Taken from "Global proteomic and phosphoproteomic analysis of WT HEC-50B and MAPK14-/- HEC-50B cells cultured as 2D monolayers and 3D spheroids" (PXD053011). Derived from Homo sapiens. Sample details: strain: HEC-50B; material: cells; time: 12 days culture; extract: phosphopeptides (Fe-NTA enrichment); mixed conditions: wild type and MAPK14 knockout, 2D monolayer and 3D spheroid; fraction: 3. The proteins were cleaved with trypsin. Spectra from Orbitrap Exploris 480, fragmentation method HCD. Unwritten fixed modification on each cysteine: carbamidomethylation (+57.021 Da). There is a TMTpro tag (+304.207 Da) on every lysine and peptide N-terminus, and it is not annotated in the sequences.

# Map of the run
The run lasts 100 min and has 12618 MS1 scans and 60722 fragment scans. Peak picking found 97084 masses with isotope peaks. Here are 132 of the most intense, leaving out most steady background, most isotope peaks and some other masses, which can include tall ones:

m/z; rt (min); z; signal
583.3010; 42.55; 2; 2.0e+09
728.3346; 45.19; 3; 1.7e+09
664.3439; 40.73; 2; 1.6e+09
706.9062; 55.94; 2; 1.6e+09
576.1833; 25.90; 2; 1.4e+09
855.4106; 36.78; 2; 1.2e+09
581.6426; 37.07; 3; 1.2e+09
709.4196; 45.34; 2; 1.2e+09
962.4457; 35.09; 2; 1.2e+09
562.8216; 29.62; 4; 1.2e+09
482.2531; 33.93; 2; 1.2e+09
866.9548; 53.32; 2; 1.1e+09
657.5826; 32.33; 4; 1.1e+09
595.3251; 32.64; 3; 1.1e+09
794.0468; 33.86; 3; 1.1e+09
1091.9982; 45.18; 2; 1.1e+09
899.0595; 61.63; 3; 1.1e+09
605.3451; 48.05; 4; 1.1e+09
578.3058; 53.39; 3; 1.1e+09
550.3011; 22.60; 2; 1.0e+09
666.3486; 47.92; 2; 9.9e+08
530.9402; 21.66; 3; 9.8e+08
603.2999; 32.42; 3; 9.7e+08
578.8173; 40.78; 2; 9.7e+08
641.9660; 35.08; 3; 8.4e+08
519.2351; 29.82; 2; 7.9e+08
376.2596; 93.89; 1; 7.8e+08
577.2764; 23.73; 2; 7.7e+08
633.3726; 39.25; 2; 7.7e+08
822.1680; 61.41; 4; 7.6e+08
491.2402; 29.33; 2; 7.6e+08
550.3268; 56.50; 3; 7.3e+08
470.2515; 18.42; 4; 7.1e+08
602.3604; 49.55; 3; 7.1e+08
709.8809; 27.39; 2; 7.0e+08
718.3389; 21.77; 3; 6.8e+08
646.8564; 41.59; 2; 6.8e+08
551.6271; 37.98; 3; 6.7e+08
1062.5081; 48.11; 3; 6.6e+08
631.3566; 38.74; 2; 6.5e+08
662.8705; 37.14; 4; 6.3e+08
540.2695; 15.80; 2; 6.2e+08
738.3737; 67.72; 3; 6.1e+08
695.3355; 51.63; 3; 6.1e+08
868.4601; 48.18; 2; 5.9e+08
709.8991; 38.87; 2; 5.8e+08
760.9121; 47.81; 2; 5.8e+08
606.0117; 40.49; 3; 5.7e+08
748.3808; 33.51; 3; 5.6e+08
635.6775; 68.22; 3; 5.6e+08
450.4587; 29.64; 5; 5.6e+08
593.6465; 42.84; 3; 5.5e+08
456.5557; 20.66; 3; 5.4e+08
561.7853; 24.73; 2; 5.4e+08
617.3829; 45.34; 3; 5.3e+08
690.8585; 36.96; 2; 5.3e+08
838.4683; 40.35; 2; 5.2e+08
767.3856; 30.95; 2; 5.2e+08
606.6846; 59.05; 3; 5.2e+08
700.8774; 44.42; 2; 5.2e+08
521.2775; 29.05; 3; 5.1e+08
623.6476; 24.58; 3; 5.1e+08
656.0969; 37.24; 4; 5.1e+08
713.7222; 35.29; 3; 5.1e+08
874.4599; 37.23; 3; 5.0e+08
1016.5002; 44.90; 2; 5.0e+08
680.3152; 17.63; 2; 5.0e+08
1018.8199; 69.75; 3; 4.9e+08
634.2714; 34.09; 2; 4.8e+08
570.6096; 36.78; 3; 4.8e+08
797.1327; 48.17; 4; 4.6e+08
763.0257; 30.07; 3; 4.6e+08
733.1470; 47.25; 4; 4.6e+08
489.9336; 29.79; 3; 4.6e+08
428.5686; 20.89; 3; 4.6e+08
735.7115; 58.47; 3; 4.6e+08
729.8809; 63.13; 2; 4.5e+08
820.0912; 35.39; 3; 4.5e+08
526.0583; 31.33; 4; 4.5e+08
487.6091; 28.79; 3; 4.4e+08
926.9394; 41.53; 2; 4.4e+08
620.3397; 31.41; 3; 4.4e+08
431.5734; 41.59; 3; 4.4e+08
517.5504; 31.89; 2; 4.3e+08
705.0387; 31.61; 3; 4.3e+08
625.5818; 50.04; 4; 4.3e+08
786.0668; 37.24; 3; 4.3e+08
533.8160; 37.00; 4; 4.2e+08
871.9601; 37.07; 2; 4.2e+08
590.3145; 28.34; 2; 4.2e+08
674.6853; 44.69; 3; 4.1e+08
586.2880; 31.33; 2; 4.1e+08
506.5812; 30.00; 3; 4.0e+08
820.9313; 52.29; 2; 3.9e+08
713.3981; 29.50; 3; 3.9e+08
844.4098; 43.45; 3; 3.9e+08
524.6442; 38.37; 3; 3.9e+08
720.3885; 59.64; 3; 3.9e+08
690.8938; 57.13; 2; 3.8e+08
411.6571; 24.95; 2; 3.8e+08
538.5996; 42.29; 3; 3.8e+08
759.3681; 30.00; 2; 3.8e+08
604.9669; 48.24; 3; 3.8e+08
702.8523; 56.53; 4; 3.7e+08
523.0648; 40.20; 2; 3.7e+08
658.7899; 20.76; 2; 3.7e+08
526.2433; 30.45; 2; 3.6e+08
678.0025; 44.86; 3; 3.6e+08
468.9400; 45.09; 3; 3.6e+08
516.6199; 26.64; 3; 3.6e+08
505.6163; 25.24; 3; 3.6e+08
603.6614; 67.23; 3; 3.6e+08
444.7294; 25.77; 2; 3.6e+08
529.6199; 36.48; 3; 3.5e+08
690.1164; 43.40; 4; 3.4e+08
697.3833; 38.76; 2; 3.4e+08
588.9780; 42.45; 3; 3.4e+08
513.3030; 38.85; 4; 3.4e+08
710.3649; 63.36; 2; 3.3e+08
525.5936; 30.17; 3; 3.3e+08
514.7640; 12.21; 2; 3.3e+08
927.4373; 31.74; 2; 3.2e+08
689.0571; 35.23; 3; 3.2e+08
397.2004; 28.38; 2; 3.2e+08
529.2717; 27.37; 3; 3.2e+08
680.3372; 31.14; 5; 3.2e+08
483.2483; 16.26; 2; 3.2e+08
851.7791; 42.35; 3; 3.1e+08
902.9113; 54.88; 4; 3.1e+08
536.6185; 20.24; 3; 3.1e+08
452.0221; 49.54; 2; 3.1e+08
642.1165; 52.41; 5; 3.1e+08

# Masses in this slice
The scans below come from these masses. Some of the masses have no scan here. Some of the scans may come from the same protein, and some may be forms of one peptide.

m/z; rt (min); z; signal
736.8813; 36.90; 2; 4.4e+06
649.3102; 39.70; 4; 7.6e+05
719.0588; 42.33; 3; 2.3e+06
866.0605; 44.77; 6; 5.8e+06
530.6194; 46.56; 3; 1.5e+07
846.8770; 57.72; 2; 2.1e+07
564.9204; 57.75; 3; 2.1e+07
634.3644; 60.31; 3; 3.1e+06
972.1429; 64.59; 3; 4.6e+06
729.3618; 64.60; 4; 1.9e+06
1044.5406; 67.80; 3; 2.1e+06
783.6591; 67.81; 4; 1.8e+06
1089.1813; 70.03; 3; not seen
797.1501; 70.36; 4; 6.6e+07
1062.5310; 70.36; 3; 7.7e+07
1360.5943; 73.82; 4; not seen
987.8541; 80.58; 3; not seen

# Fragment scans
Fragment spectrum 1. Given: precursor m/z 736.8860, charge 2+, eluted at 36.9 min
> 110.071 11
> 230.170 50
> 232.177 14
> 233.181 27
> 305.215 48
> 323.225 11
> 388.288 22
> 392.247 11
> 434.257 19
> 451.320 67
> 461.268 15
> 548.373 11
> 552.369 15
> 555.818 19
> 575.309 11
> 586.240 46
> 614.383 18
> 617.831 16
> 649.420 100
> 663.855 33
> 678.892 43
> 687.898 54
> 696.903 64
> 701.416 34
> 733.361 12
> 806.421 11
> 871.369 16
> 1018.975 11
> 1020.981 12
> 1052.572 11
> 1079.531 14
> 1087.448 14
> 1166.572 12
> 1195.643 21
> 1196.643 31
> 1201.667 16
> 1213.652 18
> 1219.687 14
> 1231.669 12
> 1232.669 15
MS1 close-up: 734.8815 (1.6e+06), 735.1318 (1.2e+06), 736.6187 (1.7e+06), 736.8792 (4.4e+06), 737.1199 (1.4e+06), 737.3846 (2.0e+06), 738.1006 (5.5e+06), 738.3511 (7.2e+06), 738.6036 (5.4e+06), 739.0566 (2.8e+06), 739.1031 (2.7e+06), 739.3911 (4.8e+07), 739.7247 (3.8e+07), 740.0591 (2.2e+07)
Peak assignments:
m/z 451.320: y1
m/z 614.383: y2
m/z 701.416: y3
m/z 392.247: b1
m/z 461.268: b2-H3PO4
m/z 575.309: b3-H3PO4
m/z 687.898: precursor-H3PO4²⁺
m/z 305.215: cleaved tag
Sequence: SS(+79.97)NVSYK
Reliability: 95%

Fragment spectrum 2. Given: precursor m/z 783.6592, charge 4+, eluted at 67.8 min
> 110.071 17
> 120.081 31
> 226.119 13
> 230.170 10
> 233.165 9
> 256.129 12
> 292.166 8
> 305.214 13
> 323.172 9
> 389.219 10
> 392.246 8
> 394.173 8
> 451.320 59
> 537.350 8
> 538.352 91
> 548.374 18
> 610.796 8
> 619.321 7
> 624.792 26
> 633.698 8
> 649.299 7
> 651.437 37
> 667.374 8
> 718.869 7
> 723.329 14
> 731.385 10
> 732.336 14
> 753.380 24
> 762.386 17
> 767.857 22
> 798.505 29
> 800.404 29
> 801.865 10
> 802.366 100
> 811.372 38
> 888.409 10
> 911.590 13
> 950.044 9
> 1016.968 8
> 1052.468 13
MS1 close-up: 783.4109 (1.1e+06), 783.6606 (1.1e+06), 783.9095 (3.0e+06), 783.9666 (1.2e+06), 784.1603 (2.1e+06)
Peak assignments:
m/z 451.320: y1
m/z 538.352: y2
m/z 651.437: y3
m/z 798.505: y4
m/z 911.590: y5
m/z 392.246: b1
m/z 731.385: b4
m/z 624.792: b9²⁺
m/z 732.336: b11²⁺
m/z 767.857: b12²⁺
m/z 811.372: b13²⁺
m/z 888.409: b15²⁺
m/z 800.404: b5-H3PO4
m/z 619.321: b10-H3PO4²⁺
m/z 723.329: b11-H2O²⁺
m/z 718.869: b12-H3PO4²⁺
m/z 762.386: b13-H3PO4²⁺
m/z 802.366: b13-H2O²⁺
m/z 1016.968: b18-H2O²⁺
m/z 256.129: ASP internal
m/z 110.071: imm(H)
m/z 120.081: imm(F)
m/z 305.214: cleaved tag
Sequence: SMAHS(+79.97)PGPVSQASPGTSSAVLFLSK
Reliability: 99%

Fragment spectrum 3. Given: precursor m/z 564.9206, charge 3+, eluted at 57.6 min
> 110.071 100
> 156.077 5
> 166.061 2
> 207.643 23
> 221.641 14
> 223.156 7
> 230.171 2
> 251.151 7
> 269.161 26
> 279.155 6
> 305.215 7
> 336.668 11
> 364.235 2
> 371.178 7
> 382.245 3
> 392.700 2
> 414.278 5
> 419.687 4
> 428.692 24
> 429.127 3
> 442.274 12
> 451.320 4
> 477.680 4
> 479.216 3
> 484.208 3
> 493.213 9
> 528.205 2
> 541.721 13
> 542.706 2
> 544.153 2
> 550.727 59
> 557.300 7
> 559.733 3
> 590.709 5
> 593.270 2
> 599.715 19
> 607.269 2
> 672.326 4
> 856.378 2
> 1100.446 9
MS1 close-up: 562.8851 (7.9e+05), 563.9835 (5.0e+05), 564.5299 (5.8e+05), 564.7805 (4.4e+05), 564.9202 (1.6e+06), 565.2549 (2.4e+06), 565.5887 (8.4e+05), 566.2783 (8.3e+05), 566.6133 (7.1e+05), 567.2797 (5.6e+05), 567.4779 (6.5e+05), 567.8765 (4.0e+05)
Peak assignments:
m/z 269.161: y2
m/z 382.245: y3
m/z 442.274: b1
m/z 221.641: b1²⁺
m/z 557.300: b2
m/z 279.155: b2²⁺
m/z 672.326: b3
m/z 336.668: b3²⁺
m/z 477.680: b5²⁺
m/z 599.715: b7²⁺
m/z 251.151: y2-H2O
m/z 364.235: y3-H2O
m/z 371.178: b4-H3PO4²⁺
m/z 856.378: b5-H3PO4
m/z 428.692: b5-H3PO4²⁺
m/z 493.213: b6-H3PO4²⁺
m/z 1100.446: b7-H3PO4
m/z 550.727: b7-H3PO4²⁺
m/z 590.709: b7-H2O²⁺
m/z 607.269: b8-H3PO4²⁺
m/z 414.278: a1
m/z 110.071: imm(H)
m/z 305.215: cleaved tag
Sequence: HDDS(+79.97)DEDLLHI
Reliability: 99%

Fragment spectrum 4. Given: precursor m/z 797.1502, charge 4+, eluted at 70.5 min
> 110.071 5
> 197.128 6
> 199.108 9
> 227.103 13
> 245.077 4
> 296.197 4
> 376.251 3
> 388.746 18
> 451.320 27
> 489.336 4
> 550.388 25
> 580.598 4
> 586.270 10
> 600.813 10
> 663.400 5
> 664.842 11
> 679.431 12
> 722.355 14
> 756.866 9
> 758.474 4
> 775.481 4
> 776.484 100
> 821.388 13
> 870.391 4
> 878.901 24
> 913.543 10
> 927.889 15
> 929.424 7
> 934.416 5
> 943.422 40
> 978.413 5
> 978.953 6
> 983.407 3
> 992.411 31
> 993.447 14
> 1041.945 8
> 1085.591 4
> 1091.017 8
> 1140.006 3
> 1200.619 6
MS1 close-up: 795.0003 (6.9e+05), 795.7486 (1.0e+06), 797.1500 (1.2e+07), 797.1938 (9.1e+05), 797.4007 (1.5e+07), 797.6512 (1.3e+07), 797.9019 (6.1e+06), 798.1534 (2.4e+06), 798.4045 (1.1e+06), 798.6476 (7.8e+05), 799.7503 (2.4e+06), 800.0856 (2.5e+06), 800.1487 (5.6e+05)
Peak assignments:
m/z 451.320: y1
m/z 550.388: y2
m/z 679.431: y3
m/z 388.746: y4²⁺
m/z 376.251: b1
m/z 489.336: b2
m/z 663.400: b4
m/z 776.484: b5
m/z 913.543: b6
m/z 1085.591: b8
m/z 1200.619: b9
m/z 600.813: b9²⁺
m/z 664.842: b10²⁺
m/z 722.355: b11²⁺
m/z 927.889: b14²⁺
m/z 992.411: b15²⁺
m/z 1041.945: b16²⁺
m/z 758.474: b5-H2O
m/z 756.866: b12-H3PO4²⁺
m/z 821.388: b13-H3PO4²⁺
m/z 878.901: b14-H3PO4²⁺
m/z 943.422: b15-H3PO4²⁺
m/z 983.407: b15-H2O²⁺
m/z 1140.006: b18-H2O²⁺
m/z 199.108: PE-CO internal
m/z 227.103: PE internal
m/z 245.077: ED internal
m/z 110.071: imm(H)
Sequence: ALSSLHGDDQDS(+79.97)EDEVLTIPEVK
Reliability: 99%

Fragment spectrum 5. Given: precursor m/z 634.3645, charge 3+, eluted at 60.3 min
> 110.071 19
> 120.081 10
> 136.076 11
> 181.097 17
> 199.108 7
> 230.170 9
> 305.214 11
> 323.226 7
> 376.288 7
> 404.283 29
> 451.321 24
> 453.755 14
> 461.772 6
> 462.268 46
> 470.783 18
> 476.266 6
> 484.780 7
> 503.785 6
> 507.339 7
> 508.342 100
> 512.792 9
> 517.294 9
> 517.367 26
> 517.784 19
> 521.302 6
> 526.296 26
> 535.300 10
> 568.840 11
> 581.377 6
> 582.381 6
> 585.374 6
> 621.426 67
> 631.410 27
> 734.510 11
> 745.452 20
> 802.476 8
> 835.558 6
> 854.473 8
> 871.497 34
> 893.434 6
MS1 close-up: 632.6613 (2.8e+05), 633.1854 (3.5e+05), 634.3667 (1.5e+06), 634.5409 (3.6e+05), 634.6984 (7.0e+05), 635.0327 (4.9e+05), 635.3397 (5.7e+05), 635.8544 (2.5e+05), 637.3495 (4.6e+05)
Peak assignments:
m/z 451.321: y1
m/z 508.342: y2
m/z 621.426: y3
m/z 734.510: y4
m/z 835.558: y5
m/z 404.283: b1
m/z 517.367: b2
m/z 631.410: b3
m/z 745.452: b4
m/z 802.476: b5
m/z 871.497: b6-H3PO4
m/z 376.288: a1
m/z 181.097: PT-H2O internal
m/z 199.108: PT internal
m/z 305.214: cleaved tag
Sequence: VINNGS(+79.97)PTILGK
Reliability: 99%

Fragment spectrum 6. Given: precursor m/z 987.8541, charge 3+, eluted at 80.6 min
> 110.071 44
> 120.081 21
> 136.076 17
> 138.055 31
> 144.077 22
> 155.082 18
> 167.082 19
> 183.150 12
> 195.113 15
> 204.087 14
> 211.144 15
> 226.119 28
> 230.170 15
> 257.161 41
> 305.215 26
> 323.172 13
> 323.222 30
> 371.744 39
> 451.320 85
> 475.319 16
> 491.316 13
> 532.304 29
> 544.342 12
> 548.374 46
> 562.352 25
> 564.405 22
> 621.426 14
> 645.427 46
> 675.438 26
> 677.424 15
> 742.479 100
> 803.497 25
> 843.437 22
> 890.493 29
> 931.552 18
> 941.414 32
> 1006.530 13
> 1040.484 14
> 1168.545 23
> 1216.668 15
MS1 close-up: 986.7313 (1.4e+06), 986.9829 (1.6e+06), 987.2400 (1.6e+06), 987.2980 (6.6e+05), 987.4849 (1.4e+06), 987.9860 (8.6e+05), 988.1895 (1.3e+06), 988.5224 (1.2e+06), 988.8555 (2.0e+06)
Peak assignments:
m/z 1006.530: y9
m/z 1216.668: y11
m/z 475.319: b2
m/z 562.352: b3
m/z 675.438: b4
m/z 803.497: b5
m/z 931.552: b6
m/z 544.342: b3-H2O
m/z 120.081: imm(F)
m/z 136.076: imm(Y)
m/z 305.215: cleaved tag
Sequence: AVSLQQLTYGNVS(+79.97)PIQTSASPLFR
Reliability: 45%
Could also be: AVSLQQLTY(+79.97)GNVSPIQTSASPLFR, 30%; AVSLQQLT(+79.97)YGNVSPIQTSASPLFR, 15%
Positional isomers that this scan does not fully resolve.

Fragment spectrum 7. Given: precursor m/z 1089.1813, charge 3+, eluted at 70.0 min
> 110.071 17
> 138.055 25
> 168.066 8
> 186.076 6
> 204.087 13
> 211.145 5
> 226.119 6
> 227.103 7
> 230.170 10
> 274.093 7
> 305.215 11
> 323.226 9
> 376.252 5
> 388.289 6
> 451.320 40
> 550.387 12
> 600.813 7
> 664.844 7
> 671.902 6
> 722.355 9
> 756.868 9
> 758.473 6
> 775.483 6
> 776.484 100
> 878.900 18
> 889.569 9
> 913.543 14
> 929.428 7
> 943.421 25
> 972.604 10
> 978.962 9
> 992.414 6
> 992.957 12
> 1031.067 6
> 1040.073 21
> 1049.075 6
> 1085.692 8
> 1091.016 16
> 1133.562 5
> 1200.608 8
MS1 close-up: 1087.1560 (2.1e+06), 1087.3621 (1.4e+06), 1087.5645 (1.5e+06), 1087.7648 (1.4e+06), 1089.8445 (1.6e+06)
Relative to scan 4, the neutral mass is about 79.95 Da heavier. Recurring here: scan 4's b6, b9, b9²⁺, b10²⁺, b11²⁺, b15²⁺, y1 and y2.
Peak assignments:
m/z 451.320: y1
m/z 550.387: y2
m/z 889.569: y5
m/z 376.252: b1
m/z 776.484: b5
m/z 913.543: b6
m/z 1200.608: b9
m/z 600.813: b9²⁺
m/z 664.844: b10²⁺
m/z 722.355: b11²⁺
m/z 992.414: b15²⁺
m/z 972.604: y6-H3PO4
m/z 1085.692: y7-H3PO4
m/z 758.473: b5-H2O
m/z 756.868: b12-H3PO4²⁺
m/z 878.900: b14-H3PO4²⁺
m/z 943.421: b15-H3PO4²⁺
m/z 992.957: b16-H3PO4²⁺
m/z 211.145: IP internal
m/z 227.103: PE internal
m/z 110.071: imm(H)
m/z 305.215: cleaved tag
Sequence: ALSSLHGDDQDS(+79.97)EDEVLT(+79.97)IPEVK
Reliability: 99%

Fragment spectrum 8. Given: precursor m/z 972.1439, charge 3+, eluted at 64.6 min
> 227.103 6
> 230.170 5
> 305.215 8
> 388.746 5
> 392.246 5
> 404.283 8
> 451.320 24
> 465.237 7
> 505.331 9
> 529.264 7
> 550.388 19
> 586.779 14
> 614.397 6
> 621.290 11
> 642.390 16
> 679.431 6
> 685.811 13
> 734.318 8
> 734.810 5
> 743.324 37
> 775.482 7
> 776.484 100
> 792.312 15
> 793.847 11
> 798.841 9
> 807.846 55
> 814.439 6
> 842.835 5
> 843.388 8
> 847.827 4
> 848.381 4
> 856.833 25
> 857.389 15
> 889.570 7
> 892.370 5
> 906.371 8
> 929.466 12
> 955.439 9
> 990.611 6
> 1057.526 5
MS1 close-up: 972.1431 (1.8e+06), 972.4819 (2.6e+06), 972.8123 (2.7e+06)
Relative to scan 4, this peptide measures about 271.16 Da lighter. Recurring here: that scan's y1, y2, y3 and y4²⁺. Moved by the same mass: that scan's b4 to 392.246 (b1 here), b5 to 505.331 (b2 here), b6 to 642.390 (b3 here), b8 to 814.439 (b5 here), b9 to 929.466 (b6 here).
Peak assignments:
m/z 451.320: y1
m/z 550.388: y2
m/z 679.431: y3
m/z 776.484: y4
m/z 388.746: y4²⁺
m/z 889.570: y5
m/z 990.611: y6
m/z 392.246: b1
m/z 505.331: b2
m/z 642.390: b3
m/z 814.439: b5
m/z 929.466: b6
m/z 465.237: b6²⁺
m/z 1057.526: b7
m/z 529.264: b7²⁺
m/z 586.779: b8²⁺
m/z 792.312: b11²⁺
m/z 856.833: b12²⁺
m/z 906.371: b13²⁺
m/z 621.290: b9-H3PO4²⁺
m/z 685.811: b10-H3PO4²⁺
m/z 743.324: b11-H3PO4²⁺
m/z 807.846: b12-H3PO4²⁺
m/z 847.827: b12-H2O²⁺
m/z 857.389: b13-H3PO4²⁺
m/z 614.397: a3
m/z 227.103: PE internal
m/z 305.215: cleaved tag
Sequence: SLHGDDQDS(+79.97)EDEVLTIPEVK
Reliability: 99%

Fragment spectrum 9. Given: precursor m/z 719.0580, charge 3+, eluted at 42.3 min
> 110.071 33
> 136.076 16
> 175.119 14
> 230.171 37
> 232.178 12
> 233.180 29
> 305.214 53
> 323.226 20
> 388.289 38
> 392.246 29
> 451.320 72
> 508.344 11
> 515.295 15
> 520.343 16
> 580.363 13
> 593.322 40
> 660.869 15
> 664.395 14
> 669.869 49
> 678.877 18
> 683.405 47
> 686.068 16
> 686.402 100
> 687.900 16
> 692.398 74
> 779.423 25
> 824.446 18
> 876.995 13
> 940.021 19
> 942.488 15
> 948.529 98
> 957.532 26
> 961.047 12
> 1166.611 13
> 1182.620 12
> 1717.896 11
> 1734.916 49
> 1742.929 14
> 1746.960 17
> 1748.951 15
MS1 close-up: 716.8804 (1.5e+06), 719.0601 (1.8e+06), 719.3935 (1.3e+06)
Peak assignments:
m/z 451.320: y1
m/z 392.246: b1
m/z 593.322: b3
m/z 779.423: b5
m/z 942.488: b6
m/z 687.900: b7²⁺
m/z 520.343: y2-H3PO4
m/z 683.405: y3-H3PO4
m/z 686.402: precursor-H3PO4³⁺
m/z 136.076: imm(Y)
m/z 305.214: cleaved tag
Sequence: SSNVSYKYS(+79.97)K
Reliability: 99%

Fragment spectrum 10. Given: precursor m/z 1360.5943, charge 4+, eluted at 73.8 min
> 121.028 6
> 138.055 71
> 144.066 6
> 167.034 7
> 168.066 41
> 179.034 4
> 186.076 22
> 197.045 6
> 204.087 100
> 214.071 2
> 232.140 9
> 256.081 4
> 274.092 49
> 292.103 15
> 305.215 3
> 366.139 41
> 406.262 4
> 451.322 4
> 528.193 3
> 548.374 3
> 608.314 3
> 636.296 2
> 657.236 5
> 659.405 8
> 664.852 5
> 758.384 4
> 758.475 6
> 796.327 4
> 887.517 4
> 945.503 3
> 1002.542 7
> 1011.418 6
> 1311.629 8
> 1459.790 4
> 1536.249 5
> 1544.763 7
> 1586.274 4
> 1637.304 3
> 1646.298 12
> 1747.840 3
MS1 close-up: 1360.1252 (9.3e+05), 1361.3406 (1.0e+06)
Peak assignments:
m/z 232.140: y2
m/z 636.296: y6
m/z 796.327: y7
m/z 1011.418: y10
m/z 406.262: b1
m/z 659.405: b4
m/z 758.475: b5
m/z 887.517: b6
m/z 1002.542: b7
m/z 1459.790: b12
m/z 138.055: oxonium HexNAc fragment
m/z 144.066: oxonium HexNAc fragment
m/z 168.066: oxonium HexNAc-2H2O
m/z 186.076: oxonium HexNAc-H2O
m/z 204.087: oxonium HexNAc
m/z 366.139: oxonium HexHexNAc
m/z 528.193: oxonium Hex2HexNAc
m/z 1544.763: Y0²⁺
m/z 1646.298: Y1²⁺
m/z 1747.840: Y2²⁺
m/z 305.215: cleaved tag
Sequence: TGPVVEDSGSLLLEYVNGSACTTSDGR plus an N-glycan near 2351 Da; its composition is open
Reliability: 90%

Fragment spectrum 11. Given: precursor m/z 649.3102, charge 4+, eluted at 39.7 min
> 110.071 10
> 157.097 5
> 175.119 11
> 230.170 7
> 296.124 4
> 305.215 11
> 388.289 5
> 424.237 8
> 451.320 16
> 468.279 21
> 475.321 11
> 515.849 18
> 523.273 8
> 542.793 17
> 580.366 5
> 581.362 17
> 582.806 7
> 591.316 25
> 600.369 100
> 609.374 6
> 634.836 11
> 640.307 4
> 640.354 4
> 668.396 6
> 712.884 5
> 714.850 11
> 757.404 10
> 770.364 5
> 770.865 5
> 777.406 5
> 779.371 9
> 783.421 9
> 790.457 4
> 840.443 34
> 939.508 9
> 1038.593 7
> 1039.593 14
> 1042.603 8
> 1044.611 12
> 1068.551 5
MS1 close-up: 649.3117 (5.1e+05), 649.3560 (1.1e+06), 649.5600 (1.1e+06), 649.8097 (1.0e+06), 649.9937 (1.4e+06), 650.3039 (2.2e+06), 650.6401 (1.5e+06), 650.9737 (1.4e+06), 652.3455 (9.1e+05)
Peak assignments:
m/z 175.119: y1
m/z 523.273: y4
m/z 424.237: y7²⁺
m/z 640.307: y11²⁺
m/z 468.279: b1
m/z 581.362: b2
m/z 668.396: b3
m/z 783.421: b4
m/z 840.443: b5
m/z 939.508: b6
m/z 1068.551: b7
m/z 542.793: y10-H3PO4²⁺
m/z 591.316: y11-H3PO4²⁺
m/z 634.836: y12-H3PO4²⁺
m/z 714.850: y13-H3PO4²⁺
m/z 779.371: y14-H3PO4²⁺
m/z 157.097: GV internal
m/z 110.071: imm(H)
m/z 305.215: cleaved tag
Sequence: YISDGVECSPPAS(+79.97)PARPNHR
Reliability: 98%

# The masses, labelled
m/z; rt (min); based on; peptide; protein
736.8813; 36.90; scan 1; SS(+79.97)NVSYK; IGF2R
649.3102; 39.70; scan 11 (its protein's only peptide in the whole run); YISDGVECSPPAS(+79.97)PARPNHR; MARVELD2 (rests on one peptide)
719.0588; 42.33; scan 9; SSNVSYKYS(+79.97)K; IGF2R
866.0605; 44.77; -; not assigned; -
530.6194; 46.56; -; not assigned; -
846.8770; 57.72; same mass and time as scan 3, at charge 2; HDDS(+79.97)DEDLLHI; IGF2R
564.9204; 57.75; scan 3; HDDS(+79.97)DEDLLHI; IGF2R
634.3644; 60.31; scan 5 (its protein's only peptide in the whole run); VINNGS(+79.97)PTILGK; MTA1 (rests on one peptide)
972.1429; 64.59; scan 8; SLHGDDQDS(+79.97)EDEVLTIPEVK; IGF2R
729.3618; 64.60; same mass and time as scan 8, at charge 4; SLHGDDQDS(+79.97)EDEVLTIPEVK; IGF2R
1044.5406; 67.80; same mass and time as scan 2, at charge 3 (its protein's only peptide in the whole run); SMAHS(+79.97)PGPVSQASPGTSSAVLFLSK; MICAL1 (rests on one peptide)
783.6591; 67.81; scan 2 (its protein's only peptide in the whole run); SMAHS(+79.97)PGPVSQASPGTSSAVLFLSK; MICAL1 (rests on one peptide)
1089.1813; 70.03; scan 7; ALSSLHGDDQDS(+79.97)EDEVLT(+79.97)IPEVK; IGF2R
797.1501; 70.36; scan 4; ALSSLHGDDQDS(+79.97)EDEVLTIPEVK; IGF2R
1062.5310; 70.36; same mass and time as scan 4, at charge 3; ALSSLHGDDQDS(+79.97)EDEVLTIPEVK; IGF2R
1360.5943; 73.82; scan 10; TGPVVEDSGSLLLEYVNGSACTTSDGR carrying about 2351 Da of N-glycan of unsettled composition; IGF2R
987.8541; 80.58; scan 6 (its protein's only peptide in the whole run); AVSLQQLTYGNVS(+79.97)PIQTSASPLFR (site uncertain); TENT2 (rests on one peptide)

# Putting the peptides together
- Scans 1, 3, 4, 7, 8, 9 and 10: 6 peptides of Cation-independent mannose-6-phosphate receptor (IGF2R, P11717). These scans cover residues 855-881, 2346-2355, 2398-2420 and 2481-2491 of its 2491 residues.